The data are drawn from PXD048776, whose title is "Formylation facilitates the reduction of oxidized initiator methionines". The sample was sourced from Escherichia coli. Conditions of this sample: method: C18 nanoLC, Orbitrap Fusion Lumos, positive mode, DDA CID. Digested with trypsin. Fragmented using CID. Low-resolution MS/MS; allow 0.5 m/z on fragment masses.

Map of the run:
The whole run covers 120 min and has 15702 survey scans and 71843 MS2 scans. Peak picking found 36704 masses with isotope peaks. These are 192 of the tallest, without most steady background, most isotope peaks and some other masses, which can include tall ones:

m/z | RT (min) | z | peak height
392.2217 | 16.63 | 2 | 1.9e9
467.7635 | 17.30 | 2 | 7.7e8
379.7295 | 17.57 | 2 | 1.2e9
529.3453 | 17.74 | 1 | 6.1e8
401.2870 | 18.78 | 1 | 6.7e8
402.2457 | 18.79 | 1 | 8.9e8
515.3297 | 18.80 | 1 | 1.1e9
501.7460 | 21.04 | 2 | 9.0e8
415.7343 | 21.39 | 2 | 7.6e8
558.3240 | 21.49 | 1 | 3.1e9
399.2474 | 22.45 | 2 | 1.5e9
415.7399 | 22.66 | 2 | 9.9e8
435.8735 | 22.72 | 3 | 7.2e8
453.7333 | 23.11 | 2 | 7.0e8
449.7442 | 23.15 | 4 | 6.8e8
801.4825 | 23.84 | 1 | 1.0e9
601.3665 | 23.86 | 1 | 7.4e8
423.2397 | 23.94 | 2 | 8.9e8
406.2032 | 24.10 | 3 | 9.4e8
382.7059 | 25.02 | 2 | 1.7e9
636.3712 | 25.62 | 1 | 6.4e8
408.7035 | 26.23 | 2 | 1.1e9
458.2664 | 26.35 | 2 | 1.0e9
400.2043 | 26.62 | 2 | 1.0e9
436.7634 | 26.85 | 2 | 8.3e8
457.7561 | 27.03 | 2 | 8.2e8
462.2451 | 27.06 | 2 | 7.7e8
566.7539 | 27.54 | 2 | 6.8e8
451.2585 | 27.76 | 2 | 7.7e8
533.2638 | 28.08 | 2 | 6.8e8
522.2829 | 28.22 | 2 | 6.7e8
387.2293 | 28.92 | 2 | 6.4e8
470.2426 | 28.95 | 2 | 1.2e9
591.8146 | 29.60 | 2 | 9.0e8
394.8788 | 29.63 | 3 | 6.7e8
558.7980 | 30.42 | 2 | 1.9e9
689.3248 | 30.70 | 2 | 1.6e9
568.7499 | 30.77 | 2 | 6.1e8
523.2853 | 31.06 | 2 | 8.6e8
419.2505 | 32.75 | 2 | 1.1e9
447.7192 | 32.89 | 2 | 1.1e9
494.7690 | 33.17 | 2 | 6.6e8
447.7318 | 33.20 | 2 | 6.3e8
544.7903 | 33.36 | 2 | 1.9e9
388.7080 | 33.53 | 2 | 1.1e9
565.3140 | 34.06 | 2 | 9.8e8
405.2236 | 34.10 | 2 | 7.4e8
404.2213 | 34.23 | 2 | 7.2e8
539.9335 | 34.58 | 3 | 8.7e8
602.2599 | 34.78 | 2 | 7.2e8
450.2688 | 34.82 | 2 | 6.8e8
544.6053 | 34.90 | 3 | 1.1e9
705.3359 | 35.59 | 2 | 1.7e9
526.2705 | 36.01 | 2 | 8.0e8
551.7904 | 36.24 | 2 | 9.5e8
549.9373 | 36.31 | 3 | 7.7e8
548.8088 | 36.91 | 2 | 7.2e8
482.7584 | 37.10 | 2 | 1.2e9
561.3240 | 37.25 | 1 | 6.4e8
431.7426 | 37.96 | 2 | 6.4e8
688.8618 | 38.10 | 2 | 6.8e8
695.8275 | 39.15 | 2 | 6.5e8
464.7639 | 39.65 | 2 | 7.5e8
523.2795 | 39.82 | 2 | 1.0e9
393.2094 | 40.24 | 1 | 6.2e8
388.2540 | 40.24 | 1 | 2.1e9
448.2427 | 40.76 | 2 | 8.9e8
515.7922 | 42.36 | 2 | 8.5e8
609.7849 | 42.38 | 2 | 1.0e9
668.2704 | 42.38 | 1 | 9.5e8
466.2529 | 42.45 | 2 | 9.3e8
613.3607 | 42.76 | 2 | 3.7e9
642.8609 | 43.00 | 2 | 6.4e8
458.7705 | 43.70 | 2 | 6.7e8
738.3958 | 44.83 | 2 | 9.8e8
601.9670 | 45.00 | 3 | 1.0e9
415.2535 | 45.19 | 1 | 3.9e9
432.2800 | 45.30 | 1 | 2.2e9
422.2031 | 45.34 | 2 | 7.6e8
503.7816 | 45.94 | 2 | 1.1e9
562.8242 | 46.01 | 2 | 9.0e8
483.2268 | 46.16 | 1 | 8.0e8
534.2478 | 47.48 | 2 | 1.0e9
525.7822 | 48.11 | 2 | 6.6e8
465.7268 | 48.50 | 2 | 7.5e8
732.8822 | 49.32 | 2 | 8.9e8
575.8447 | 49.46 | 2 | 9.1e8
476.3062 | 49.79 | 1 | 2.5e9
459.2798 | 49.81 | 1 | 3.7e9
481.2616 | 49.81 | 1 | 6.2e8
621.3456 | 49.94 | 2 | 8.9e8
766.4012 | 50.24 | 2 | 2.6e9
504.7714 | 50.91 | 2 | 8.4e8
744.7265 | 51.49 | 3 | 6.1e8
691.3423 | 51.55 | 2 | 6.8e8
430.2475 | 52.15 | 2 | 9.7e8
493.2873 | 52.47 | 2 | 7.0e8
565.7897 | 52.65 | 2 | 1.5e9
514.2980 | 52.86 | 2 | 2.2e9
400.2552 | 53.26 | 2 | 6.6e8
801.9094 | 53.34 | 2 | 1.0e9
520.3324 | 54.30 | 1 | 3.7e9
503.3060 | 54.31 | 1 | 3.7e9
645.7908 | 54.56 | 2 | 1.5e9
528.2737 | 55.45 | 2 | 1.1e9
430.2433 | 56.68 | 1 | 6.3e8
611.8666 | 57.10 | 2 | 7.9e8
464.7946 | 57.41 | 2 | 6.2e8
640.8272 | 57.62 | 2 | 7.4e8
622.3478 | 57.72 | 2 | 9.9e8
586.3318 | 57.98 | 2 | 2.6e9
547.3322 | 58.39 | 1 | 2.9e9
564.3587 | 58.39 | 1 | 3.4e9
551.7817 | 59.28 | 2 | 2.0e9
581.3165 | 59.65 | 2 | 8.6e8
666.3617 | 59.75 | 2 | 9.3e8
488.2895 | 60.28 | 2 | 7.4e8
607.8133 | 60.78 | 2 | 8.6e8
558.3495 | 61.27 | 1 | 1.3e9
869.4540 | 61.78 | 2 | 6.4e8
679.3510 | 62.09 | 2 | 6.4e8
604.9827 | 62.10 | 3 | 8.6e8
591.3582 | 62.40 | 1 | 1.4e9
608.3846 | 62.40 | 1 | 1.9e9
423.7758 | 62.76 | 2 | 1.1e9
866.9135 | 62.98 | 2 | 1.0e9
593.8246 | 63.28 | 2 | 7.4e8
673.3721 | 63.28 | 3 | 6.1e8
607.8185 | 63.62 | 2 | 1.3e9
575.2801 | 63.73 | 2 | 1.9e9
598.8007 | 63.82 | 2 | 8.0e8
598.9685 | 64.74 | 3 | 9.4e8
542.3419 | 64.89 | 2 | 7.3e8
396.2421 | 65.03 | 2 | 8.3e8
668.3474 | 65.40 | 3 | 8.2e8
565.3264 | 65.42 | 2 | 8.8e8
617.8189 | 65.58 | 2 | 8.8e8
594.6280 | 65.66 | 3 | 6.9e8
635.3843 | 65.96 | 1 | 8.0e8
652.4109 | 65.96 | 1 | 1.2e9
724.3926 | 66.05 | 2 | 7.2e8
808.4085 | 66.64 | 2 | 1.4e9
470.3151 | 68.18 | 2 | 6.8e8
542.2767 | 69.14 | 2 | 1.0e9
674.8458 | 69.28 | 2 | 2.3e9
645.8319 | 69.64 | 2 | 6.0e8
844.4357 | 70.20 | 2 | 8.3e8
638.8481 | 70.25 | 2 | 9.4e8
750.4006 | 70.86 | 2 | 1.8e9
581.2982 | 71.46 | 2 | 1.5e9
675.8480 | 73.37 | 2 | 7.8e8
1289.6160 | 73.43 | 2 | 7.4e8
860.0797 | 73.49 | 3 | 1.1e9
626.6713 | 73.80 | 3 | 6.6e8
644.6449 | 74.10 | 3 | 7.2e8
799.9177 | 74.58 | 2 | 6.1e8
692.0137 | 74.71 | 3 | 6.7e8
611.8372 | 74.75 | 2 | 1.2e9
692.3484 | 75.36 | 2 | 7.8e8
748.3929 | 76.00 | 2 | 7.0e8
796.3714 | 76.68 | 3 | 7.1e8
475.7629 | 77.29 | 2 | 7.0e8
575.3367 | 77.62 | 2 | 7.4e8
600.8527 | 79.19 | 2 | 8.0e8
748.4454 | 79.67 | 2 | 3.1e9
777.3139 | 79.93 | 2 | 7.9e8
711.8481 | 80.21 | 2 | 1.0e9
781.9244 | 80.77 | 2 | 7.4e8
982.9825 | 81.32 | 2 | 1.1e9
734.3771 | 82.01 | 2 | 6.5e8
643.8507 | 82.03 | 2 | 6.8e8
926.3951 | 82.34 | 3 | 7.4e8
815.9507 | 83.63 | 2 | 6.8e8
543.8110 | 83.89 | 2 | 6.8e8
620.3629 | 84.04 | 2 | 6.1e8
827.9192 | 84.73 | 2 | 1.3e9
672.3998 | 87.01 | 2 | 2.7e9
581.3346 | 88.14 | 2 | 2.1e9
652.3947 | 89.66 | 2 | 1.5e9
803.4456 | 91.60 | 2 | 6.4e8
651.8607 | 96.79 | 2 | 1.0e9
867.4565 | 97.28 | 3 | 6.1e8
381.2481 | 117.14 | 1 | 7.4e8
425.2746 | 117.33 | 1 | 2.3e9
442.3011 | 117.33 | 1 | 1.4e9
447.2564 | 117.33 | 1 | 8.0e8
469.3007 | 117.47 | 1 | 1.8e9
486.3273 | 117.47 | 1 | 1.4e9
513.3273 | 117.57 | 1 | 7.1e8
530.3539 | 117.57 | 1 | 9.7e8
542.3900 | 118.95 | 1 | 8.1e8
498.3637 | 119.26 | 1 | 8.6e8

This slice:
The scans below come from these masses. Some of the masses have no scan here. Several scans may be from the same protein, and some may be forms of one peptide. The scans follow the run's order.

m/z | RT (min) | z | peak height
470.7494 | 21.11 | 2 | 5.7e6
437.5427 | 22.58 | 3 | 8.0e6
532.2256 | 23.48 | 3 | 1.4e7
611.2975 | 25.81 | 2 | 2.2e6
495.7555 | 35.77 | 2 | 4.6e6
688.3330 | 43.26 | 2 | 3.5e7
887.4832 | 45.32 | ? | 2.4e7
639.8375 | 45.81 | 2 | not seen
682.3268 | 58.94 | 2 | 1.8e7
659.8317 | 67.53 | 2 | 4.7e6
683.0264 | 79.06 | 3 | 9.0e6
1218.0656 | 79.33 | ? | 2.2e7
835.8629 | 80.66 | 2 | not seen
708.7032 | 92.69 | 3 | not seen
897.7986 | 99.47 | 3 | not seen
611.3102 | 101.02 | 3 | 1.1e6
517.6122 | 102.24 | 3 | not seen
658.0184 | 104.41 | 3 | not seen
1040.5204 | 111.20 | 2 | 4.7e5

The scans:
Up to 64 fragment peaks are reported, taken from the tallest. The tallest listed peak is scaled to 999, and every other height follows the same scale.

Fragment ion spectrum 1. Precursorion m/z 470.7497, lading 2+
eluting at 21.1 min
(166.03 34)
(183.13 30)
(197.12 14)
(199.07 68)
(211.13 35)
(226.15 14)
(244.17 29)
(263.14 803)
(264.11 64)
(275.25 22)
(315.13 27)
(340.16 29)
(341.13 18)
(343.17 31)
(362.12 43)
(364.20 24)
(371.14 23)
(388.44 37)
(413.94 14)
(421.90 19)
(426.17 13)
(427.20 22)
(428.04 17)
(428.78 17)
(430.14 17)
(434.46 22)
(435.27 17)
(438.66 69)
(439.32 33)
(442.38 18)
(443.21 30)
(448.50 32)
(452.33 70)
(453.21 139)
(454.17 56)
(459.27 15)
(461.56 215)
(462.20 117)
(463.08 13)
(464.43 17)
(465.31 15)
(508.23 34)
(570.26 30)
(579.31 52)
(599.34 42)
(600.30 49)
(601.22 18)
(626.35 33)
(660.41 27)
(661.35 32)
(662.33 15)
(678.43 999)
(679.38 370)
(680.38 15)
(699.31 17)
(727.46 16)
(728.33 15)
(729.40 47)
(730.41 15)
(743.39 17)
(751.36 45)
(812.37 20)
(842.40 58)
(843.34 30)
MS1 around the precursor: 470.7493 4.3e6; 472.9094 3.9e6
Best match: KLEHAVPM[Oxidation] - very high, 99%
From: KHG/KDPG aldolase (eda, P0A957)
Identified fragments: 166.03 (y1); 263.14 (y2); 362.12 (y3); 570.26 (y5); 371.14 (b3); 508.23 (b4); 579.31 (b5); 678.43 (b6); 660.41 (b6-H2O); 661.35 (b6-NH3); 343.17 (a3); 461.56 (prec-H2O++); 662.33 (b6-NH3 iso1); 679.38 (b6 iso1)

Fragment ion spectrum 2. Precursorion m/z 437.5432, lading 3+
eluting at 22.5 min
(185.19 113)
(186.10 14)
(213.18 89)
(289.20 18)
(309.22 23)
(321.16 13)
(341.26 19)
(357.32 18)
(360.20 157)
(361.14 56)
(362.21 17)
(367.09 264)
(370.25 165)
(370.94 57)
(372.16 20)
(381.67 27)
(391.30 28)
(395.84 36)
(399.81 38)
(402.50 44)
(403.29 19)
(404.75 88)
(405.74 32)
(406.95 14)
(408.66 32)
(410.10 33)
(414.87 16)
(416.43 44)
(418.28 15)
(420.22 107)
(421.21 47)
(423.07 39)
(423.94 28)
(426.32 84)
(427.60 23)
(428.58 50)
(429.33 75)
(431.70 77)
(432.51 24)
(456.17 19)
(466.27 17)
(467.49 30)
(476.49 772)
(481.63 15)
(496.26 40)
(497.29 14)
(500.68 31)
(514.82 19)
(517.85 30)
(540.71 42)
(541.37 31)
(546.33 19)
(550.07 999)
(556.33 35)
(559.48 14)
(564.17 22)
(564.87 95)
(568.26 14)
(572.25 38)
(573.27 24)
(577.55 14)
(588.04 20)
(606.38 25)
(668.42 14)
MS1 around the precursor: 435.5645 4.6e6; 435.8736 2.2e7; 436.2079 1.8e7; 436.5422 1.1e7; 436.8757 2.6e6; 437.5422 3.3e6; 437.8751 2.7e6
Best match: VIM[Oxidation]PDAPDHGSR - very high, 99%
From: Esterase YjfP (yjfP, P39298)
Identified fragments: 370.25 (y7++); 476.49 (y9++); 550.07 (y10++); 367.09 (y10+++); 606.38 (y11++); 404.75 (y11+++); 213.18 (b2); 360.20 (b3); 572.25 (b5); 185.19 (a2); 361.14 (b3 iso1)

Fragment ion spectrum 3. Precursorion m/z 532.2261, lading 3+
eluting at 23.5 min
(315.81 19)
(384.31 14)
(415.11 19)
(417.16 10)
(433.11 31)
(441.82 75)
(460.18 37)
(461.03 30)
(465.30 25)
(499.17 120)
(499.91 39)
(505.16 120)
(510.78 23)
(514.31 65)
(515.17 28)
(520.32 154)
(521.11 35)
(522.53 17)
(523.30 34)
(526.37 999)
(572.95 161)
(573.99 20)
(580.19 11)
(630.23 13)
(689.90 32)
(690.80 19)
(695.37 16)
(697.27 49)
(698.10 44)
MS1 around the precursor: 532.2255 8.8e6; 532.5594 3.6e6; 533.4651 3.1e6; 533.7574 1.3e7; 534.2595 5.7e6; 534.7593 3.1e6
Best match: QSSM[Oxidation]FDDHPASAER selected as M+1 - high, 90%
From: Metalloprotease LoiP (loiP, P25894)
Identified fragments: 441.82 (y8++); 499.17 (y9++); 572.95 (y10++); 689.90 (y12++)

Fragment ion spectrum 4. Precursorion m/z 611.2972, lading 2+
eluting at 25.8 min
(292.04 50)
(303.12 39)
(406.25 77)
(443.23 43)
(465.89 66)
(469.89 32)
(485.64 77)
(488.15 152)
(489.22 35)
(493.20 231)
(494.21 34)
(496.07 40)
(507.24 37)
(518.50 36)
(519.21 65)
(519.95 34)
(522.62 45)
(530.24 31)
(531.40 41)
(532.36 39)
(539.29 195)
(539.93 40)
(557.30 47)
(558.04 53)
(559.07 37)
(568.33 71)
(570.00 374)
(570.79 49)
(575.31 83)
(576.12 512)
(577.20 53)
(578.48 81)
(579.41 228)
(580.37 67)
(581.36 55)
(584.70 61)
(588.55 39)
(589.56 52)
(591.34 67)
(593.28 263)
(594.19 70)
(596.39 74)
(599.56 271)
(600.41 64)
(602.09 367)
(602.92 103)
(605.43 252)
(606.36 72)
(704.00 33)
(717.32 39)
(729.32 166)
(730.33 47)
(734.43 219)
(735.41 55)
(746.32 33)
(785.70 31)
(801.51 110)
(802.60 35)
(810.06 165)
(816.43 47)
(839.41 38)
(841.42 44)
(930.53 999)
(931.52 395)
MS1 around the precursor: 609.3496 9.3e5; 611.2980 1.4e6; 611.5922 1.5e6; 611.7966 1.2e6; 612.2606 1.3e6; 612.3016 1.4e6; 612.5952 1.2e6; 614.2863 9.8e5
Best match: SGM[Oxidation]PVQISSGSR - very high, 99%
From: Probable L,D-transpeptidase ErfK/SrfK (erfK, P39176)
Identified fragments: 406.25 (y4); 493.20 (y5); 734.43 (y7); 930.53 (y9); 539.29 (y10++); 292.04 (b3); 488.15 (b5); 729.32 (b7); 602.09 (prec-H2O++); 489.22 (b5 iso1); 494.21 (y5 iso1); 730.33 (b7 iso1); 735.41 (y7 iso1); 931.52 (y9 iso1)

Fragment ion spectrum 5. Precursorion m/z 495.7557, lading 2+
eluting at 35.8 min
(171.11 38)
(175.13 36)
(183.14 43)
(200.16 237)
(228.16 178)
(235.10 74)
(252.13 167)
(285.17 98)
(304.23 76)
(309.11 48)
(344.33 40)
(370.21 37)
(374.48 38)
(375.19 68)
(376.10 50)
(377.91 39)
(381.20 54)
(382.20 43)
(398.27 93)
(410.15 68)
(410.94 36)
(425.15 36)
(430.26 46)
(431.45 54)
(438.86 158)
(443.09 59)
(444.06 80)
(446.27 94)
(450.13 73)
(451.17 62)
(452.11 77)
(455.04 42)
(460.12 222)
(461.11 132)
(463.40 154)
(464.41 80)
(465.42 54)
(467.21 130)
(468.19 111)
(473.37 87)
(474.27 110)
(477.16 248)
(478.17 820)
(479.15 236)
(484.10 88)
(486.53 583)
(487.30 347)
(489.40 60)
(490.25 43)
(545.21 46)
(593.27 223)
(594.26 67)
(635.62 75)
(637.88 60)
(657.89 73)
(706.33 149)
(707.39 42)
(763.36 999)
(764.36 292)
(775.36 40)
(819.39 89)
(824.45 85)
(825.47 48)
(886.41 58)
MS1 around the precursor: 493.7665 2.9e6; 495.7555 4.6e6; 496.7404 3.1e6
Best match: NLGLM[Oxidation]AAER - very high, 99%
From: 3-demethoxyubiquinol 3-hydroxylase (ubiF, P75728)
Identified fragments: 175.13 (y1); 304.23 (y2); 375.19 (y3); 446.27 (y4); 593.27 (y5); 706.33 (y6); 763.36 (y7); 438.86 (y8++); 228.16 (b2); 285.17 (b3); 398.27 (b4); 545.21 (b5); 381.20 (b4-NH3); 200.16 (a2); 486.53 (prec-H2O++); 594.26 (y5 iso1); 707.39 (y6 iso1); 764.36 (y7 iso1)

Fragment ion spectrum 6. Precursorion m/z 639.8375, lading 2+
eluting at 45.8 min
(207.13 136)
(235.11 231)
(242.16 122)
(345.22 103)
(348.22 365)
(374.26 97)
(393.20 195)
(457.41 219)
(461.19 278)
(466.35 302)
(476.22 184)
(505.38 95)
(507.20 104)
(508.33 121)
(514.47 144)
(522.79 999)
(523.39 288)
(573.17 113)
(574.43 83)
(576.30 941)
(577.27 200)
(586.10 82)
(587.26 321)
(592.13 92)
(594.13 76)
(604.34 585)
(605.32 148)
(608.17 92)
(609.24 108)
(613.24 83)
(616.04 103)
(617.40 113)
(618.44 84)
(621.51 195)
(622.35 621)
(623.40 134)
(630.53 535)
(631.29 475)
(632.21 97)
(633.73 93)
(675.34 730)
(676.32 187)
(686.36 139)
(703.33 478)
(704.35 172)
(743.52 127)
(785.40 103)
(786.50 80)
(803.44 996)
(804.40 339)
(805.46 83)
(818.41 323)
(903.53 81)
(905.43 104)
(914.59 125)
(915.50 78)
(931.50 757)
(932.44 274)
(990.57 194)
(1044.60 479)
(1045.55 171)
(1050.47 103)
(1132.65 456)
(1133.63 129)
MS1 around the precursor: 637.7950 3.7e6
Best match: AYLQQVDSNIK - very high, 99%
From: Lipopolysaccharide export system protein LptA (lptA, P0ADV3)
Identified fragments: 374.26 (y3); 461.19 (y4); 576.30 (y5); 675.34 (y6); 803.44 (y7); 931.50 (y8); 466.35 (y8++); 1044.60 (y9); 522.79 (y9++); 235.11 (b2); 348.22 (b3); 476.22 (b4); 604.34 (b5); 703.33 (b6); 818.41 (b7); 905.43 (b8); 1132.65 (b10); 242.16 (y2-H2O); 785.40 (y7-H2O); 587.26 (b5-NH3); 686.36 (b6-NH3); 207.13 (a2); 630.53 (prec-H2O++); 577.27 (y5 iso1); 605.32 (b5 iso1); 676.32 (y6 iso1); 704.35 (b6 iso1); 804.40 (y7 iso1); 932.44 (y8 iso1); 1045.55 (y9 iso1); 1133.63 (b10 iso1)

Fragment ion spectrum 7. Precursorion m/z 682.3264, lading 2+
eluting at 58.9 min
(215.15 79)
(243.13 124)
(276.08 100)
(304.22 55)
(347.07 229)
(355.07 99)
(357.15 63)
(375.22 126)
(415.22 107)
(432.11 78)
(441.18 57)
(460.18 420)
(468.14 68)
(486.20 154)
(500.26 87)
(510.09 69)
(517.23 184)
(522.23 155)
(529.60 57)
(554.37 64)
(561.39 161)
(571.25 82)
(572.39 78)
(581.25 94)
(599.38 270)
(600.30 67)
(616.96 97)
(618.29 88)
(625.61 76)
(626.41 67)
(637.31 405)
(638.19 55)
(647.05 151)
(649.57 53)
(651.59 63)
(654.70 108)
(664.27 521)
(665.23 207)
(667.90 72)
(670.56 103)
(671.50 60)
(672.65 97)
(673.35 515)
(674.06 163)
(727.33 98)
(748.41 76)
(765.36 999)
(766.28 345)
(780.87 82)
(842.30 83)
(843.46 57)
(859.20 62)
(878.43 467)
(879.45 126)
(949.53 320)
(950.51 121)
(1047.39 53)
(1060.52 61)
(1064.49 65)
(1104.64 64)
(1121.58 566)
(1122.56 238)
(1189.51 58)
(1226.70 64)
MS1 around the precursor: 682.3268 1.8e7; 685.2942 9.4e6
Best match: LEGDAIQDFAER - very high, 99%
From: ATP-dependent RNA helicase SrmB (srmB, P21507)
Identified fragments: 304.22 (y2); 375.22 (y3); 522.23 (y4); 637.31 (y5); 765.36 (y6); 878.43 (y7); 949.53 (y8); 1064.49 (y9); 1121.58 (y10); 561.39 (y10++); 243.13 (b2); 415.22 (b4); 486.20 (b5); 599.38 (b6); 727.33 (b7); 842.30 (b8); 1060.52 (b10); 1189.51 (b11); 357.15 (y3-H2O); 748.41 (y6-NH3); 1104.64 (y10-NH3); 616.96 (y11-H2O++); 468.14 (b5-H2O); 581.25 (b6-H2O); 215.15 (a2); 673.35 (prec-H2O++); 600.30 (b6 iso1); 638.19 (y5 iso1); 766.28 (y6 iso1); 843.46 (b8 iso1); 879.45 (y7 iso1); 950.51 (y8 iso1); 1122.56 (y10 iso1)

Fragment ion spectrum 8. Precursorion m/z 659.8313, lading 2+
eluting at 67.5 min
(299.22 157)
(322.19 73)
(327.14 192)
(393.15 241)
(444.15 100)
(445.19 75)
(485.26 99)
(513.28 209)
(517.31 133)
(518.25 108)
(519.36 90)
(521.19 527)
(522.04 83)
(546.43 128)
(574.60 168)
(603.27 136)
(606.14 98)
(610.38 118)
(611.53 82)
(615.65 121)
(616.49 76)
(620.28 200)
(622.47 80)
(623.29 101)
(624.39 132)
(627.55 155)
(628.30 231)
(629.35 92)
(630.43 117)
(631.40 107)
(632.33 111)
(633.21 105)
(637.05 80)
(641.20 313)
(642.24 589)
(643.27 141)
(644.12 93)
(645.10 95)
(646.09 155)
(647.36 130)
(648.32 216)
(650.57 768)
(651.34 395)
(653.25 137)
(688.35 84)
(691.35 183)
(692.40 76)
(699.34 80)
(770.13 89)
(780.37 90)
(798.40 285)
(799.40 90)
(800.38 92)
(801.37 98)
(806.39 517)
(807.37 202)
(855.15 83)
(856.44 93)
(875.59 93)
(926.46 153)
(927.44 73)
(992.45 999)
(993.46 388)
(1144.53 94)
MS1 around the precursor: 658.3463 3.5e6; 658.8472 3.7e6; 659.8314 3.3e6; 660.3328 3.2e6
Best match: GLGVWDAVQAM[Oxidation]R - very high, 99%
From: 3-demethoxyubiquinol 3-hydroxylase (ubiF, P75728)
Identified fragments: 322.19 (y2); 393.15 (y3); 521.19 (y4); 620.28 (y5); 691.35 (y6); 806.39 (y7); 992.45 (y8); 546.43 (y9++); 327.14 (b4); 513.28 (b5); 628.30 (b6); 699.34 (b7); 798.40 (b8); 926.46 (b9); 1144.53 (b11); 603.27 (y5-NH3); 622.47 (y11-H2O++); 610.38 (b6-H2O); 780.37 (b8-H2O); 299.22 (a4); 485.26 (a5); 650.57 (prec-H2O++); 522.04 (y4 iso1); 629.35 (b6 iso1); 692.40 (y6 iso1); 799.40 (b8 iso1); 807.37 (y7 iso1); 927.44 (b9 iso1); 993.46 (y8 iso1)

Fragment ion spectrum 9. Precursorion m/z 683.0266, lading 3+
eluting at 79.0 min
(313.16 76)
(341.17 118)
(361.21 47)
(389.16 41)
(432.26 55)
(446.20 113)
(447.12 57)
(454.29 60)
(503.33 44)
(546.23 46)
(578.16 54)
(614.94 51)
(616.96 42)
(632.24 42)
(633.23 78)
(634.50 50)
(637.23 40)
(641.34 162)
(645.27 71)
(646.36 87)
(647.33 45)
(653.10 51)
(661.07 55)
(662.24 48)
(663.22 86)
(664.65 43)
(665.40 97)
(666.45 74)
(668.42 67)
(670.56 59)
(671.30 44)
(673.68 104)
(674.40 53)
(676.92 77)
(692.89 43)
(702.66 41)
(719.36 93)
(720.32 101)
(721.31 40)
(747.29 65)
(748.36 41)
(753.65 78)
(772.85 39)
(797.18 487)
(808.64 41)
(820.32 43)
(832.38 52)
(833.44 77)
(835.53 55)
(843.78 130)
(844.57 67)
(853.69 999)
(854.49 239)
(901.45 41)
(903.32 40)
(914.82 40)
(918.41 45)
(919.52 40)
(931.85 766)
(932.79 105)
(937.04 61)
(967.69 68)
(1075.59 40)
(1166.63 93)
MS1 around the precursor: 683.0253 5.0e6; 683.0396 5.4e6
Best match: not identified

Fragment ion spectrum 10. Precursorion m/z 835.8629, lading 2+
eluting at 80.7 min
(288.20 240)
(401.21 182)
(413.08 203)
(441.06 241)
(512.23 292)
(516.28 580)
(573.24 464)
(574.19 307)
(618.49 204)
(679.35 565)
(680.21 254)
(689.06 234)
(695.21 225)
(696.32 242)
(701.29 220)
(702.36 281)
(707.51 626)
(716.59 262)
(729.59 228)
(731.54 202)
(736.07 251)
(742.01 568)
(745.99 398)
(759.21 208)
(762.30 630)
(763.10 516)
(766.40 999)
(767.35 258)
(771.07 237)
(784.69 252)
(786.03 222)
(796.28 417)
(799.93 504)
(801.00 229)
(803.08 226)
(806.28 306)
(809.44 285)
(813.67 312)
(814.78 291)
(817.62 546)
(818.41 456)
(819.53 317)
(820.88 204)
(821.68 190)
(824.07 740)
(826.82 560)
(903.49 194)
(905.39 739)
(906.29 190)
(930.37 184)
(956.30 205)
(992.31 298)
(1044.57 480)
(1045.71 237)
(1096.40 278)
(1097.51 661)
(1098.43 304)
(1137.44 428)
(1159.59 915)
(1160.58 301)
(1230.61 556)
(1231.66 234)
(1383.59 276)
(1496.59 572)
Best match: [Gln->pyro-Glu]-QEAEADDYSYDLLR - very high, 99%
From: Metalloprotease LoiP (loiP, P25894)
Identified fragments: 288.20 (y2); 401.21 (y3); 516.28 (y4); 679.35 (y5); 766.40 (y6); 1044.57 (y8); 1159.59 (y9); 1230.61 (y10); 441.06 (b4); 512.23 (b5); 905.39 (b8); 992.31 (b9); 1383.59 (b12); 1496.59 (b13); 1137.44 (b10-H2O); 413.08 (a4); 826.82 (prec-H2O++); 680.21 (y5 iso1); 767.35 (y6 iso1); 906.29 (b8 iso1); 1045.71 (y8 iso1); 1160.58 (y9 iso1); 1231.66 (y10 iso1)

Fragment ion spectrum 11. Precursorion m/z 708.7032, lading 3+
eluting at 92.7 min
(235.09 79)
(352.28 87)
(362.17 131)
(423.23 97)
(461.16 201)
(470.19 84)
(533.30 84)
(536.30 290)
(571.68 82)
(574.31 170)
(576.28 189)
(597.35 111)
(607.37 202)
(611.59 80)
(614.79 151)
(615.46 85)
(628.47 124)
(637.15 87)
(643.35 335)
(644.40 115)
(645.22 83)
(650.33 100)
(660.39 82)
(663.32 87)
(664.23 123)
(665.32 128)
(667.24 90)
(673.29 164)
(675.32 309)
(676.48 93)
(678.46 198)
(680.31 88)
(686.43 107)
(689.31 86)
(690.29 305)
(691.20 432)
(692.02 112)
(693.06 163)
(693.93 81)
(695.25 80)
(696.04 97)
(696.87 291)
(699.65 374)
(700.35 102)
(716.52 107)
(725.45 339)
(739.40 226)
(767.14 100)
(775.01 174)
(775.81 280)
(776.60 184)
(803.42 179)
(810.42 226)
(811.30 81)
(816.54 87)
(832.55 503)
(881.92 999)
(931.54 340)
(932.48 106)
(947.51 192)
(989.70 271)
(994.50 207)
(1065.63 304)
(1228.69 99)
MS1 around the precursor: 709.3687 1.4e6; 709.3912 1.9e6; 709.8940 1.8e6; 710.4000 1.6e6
Best match: DFVVLTGNAYLQQVDSNIK - high, 90%
From: Lipopolysaccharide export system protein LptA (lptA, P0ADV3)
Identified fragments: 576.28 (y5); 803.42 (y7); 696.87 (y12++); 775.81 (y14++); 881.92 (y16++); 362.17 (b3); 574.31 (b5); 597.35 (b11++); 775.01 (b14++); 989.70 (b18++); 235.09 (a2); 461.16 (b4 or y4); 675.32 (y6 or b6); 716.52 (b13-H2O++ or y13-H2O++); 725.45 (y13++ or b13++); 832.55 (y15++ or b15++); 931.54 (y8 or y17++)

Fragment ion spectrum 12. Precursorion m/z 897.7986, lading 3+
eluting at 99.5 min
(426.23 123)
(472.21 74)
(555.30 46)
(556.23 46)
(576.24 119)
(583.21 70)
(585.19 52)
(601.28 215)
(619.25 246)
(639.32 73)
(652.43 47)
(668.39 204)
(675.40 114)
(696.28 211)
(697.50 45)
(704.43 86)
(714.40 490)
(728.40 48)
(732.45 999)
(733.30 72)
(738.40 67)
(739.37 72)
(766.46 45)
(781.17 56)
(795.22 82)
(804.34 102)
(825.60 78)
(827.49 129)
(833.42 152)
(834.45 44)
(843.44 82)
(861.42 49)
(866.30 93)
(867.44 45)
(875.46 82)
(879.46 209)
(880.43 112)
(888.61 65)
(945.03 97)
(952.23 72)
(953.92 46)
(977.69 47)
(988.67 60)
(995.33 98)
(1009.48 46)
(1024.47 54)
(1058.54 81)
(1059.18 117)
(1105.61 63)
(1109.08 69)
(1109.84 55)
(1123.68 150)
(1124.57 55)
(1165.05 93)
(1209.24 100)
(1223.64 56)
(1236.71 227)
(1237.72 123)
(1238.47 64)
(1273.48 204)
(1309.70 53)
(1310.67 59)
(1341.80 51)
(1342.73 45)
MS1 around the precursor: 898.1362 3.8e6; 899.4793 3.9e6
Best match: EVPEAIVGAGTVLNPQQLAEVTEAGAQ - high, 90%
From: KHG/KDPG aldolase (eda, P0A957)
Identified fragments: 576.24 (y6); 675.40 (y7); 804.34 (y8); 875.46 (y9); 1341.80 (y13); 639.32 (b6); 738.40 (b7); 1024.47 (b11); 1123.68 (b12); 1236.71 (b13); 619.25 (b13++); 1058.54 (b21++); 1109.08 (b22++); 1209.24 (b24++); 1273.48 (b26++); 1105.61 (b12-H2O); 843.44 (b17-H2O++); 1124.57 (b12 iso1); 1342.73 (y13 iso1)

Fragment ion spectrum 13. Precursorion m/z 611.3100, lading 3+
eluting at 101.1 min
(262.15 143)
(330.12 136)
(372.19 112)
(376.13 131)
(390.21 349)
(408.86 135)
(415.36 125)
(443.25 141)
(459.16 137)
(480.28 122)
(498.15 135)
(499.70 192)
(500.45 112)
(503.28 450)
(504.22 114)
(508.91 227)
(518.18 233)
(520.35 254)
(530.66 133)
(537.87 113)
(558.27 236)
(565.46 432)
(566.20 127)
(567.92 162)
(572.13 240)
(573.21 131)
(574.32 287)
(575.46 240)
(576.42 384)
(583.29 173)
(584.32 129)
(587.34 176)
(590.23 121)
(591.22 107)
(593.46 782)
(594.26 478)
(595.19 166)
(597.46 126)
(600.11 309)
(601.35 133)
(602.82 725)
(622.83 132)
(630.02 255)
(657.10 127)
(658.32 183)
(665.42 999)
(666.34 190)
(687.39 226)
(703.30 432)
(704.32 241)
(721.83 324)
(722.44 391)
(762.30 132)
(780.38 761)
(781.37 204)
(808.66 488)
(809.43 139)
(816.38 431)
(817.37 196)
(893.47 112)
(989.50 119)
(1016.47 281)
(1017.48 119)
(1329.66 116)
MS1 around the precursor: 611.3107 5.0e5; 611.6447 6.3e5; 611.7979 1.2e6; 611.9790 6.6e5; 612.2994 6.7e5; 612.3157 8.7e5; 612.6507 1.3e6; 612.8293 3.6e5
Best match: SELELDESLLEALQDK - very high, 99%
From: ATP-dependent RNA helicase SrmB (srmB, P21507)
Identified fragments: 262.15 (y2); 390.21 (y3); 503.28 (y4); 574.32 (y5); 703.30 (y6); 808.66 (y14++); 330.12 (b3); 459.16 (b4); 565.46 (b10++); 630.02 (b11++); 1329.66 (b12); 665.42 (b12++); 721.83 (b13++); 372.19 (y3-H2O); 443.25 (b8-H2O++); 408.86 (y7++ or b7++); 499.70 (b9-H2O++ or y9-H2O++); 508.91 (y9++ or b9++); 687.39 (b6 or y12++); 816.38 (b7 or y7); 1016.47 (b9 or y9); 504.22 (y4 iso1); 704.32 (y6 iso1)

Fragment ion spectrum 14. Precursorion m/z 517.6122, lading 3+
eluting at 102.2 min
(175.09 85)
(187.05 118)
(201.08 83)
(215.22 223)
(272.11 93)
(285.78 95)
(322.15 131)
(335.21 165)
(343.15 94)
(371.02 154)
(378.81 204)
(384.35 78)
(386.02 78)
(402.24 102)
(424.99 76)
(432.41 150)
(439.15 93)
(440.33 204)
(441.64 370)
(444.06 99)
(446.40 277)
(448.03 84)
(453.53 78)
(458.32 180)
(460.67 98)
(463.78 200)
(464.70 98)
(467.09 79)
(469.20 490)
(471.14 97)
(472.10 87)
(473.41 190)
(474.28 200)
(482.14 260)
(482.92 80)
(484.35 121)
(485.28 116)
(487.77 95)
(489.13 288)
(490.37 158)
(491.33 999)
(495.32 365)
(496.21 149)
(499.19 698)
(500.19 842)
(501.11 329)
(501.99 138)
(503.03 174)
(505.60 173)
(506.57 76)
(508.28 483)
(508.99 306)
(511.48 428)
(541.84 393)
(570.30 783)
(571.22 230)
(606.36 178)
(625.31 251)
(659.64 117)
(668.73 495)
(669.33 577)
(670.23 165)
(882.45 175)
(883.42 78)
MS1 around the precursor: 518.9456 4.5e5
Best match: ITPEALDAAVTFFR - very high, 99%
From: Esterase YjfP (yjfP, P39298)
Identified fragments: 175.09 (y1); 322.15 (y2); 469.20 (y3); 570.30 (y4); 285.78 (y4++); 669.33 (y5); 335.21 (y5++); 463.78 (y8++); 668.73 (y12++); 215.22 (b2); 625.31 (b6); 882.45 (b9); 441.64 (b9++); 491.33 (b10++); 541.84 (b11++); 606.36 (b12-H2O++); 187.05 (a2); 571.22 (y4 iso1); 670.23 (y5 iso1); 883.42 (b9 iso1)

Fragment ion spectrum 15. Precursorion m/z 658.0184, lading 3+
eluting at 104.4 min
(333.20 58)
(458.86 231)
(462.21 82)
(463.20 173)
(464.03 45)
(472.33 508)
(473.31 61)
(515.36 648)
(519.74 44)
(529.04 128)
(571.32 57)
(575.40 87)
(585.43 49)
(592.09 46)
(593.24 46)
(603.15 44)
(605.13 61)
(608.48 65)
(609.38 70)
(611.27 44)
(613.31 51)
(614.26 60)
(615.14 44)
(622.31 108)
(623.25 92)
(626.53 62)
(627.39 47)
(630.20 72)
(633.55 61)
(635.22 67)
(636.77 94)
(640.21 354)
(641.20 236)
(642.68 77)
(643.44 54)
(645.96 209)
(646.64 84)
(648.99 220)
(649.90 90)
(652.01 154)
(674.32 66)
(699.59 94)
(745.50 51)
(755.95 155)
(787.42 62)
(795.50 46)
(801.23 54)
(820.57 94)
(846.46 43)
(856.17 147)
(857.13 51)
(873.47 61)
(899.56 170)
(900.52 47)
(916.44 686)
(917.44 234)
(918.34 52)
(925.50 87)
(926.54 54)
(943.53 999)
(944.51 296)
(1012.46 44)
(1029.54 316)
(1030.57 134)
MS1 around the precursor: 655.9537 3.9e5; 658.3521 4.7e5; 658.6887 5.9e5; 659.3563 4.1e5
Best match: M[Oxidation]VENALLEIPTGLIEASR - very high, 99%
From: D-methionine transport system permease protein MetI (metI, Q8X800)
Identified fragments: 333.20 (y3); 462.21 (y4); 575.40 (y5); 745.50 (y7); 846.46 (y8); 943.53 (y9); 472.33 (y9++); 529.04 (y10++); 674.32 (b6); 787.42 (b7); 916.44 (b8); 458.86 (b8++); 1029.54 (b9); 515.36 (b9++); 699.59 (b13++); 755.95 (b14++); 820.57 (b15++); 856.17 (b16++); 899.56 (b17++ or b8-NH3); 652.01 (prec-H2O+++); 917.44 (b8 iso1); 944.51 (y9 iso1); 1030.57 (b9 iso1)

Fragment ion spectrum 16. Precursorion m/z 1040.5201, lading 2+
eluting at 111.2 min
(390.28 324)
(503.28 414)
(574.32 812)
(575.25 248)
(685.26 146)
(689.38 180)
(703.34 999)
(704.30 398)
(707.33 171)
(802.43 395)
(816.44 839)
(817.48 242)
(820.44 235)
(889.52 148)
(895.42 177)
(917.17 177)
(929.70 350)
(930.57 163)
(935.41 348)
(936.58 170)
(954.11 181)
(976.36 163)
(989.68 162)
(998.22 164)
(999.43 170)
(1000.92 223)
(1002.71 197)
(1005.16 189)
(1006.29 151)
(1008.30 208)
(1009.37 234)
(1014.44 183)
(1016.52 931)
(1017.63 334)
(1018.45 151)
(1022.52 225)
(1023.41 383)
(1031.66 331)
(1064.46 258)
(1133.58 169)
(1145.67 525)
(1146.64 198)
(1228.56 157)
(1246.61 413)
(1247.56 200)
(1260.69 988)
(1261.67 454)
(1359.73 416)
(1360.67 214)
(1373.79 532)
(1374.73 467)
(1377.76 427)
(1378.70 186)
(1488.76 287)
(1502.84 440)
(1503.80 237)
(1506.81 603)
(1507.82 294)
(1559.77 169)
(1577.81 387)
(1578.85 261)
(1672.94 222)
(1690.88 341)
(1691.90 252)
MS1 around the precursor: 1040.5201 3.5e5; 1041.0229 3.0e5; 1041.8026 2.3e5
Against scan 13, this peptide measures about 248.12 Da heavier. Shared peaks include that scan's y3, y4, y5 and y6. Shifted by that mass: scan 13's b4 to 707.33 (b6 here), b12 to 1577.81 (b14 here).
Best match: TFSELELDESLLEALQDK - very high, 99%
From: ATP-dependent RNA helicase SrmB (srmB, P21507)
Identified fragments: 390.28 (y3); 503.28 (y4); 574.32 (y5); 703.34 (y6); 816.44 (y7); 929.70 (y8); 1016.52 (y9); 1145.67 (y10); 1260.69 (y11); 1373.79 (y12); 1502.84 (y13); 707.33 (b6); 820.44 (b7); 935.41 (b8); 1064.46 (b9); 1377.76 (b12); 1506.81 (b13); 1577.81 (b14); 1690.88 (b15); 689.38 (b6-H2O); 802.43 (b7-H2O); 1133.58 (b10-H2O); 1246.61 (b11-H2O); 1359.73 (b12-H2O); 1488.76 (b13-H2O); 1559.77 (b14-H2O); 1672.94 (b15-H2O); 1031.66 (prec-H2O++); 575.25 (y5 iso1); 704.30 (y6 iso1); 817.48 (y7 iso1); 930.57 (y8 iso1); 936.58 (b8 iso1); 1017.63 (y9 iso1); 1146.64 (y10 iso1); 1247.56 (b11-H2O iso1); 1261.67 (y11 iso1); 1360.67 (b12-H2O iso1); 1374.73 (y12 iso1); 1378.70 (b12 iso1); 1503.80 (y13 iso1); 1507.82 (b13 iso1); 1578.85 (b14 iso1); 1691.90 (b15 iso1)

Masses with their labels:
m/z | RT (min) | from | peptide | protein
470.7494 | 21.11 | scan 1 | KLEHAVPM[Oxidation] | eda
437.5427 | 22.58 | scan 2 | VIM[Oxidation]PDAPDHGSR | yjfP
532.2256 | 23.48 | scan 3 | QSSM[Oxidation]FDDHPASAER selected as M+1 | loiP
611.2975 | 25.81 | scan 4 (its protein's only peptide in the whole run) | SGM[Oxidation]PVQISSGSR | erfK (rests on one peptide)
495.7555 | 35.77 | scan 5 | NLGLM[Oxidation]AAER | ubiF
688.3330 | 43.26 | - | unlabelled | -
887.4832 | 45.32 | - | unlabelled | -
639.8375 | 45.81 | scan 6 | AYLQQVDSNIK | lptA
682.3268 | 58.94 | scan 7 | LEGDAIQDFAER | srmB
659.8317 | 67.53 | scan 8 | GLGVWDAVQAM[Oxidation]R | ubiF
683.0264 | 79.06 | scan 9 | unlabelled | -
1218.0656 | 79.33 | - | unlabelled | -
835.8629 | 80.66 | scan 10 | [Gln->pyro-Glu]-QEAEADDYSYDLLR | loiP
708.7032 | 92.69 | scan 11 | DFVVLTGNAYLQQVDSNIK | lptA
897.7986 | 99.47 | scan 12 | EVPEAIVGAGTVLNPQQLAEVTEAGAQ | eda
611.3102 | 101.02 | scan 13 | SELELDESLLEALQDK | srmB
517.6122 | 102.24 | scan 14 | ITPEALDAAVTFFR | yjfP
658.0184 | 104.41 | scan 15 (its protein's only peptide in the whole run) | M[Oxidation]VENALLEIPTGLIEASR | metI (rests on one peptide)
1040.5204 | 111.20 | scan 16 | TFSELELDESLLEALQDK | srmB

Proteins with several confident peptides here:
- Scans 1 and 12: 2 peptides of KHG/KDPG aldolase (eda, P0A957). These scans cover residues 25-32 and 63-89 of its 213 residues.
- Scans 2 and 14: 2 peptides of Esterase YjfP (yjfP, P39298). These scans cover residues 57-68 and 233-246 of its 249 residues.
- Scans 3 and 10: 2 peptides of Metalloprotease LoiP (loiP, P25894). These scans cover residues 188-201 and 225-238 of its 252 residues.
- Scans 5 and 8: 2 peptides of 3-demethoxyubiquinol 3-hydroxylase (ubiF, P75728). These scans cover residues 65-76 and 368-376 of its 391 residues.
- Scans 6 and 11: 2 peptides of Lipopolysaccharide export system protein LptA (lptA, P0ADV3). These scans cover residues 119-137 of its 185 residues.
- Scans 7, 13 and 16: 3 peptides of ATP-dependent RNA helicase SrmB (srmB, P21507). These scans cover residues 5-22 and 191-202 of its 444 residues.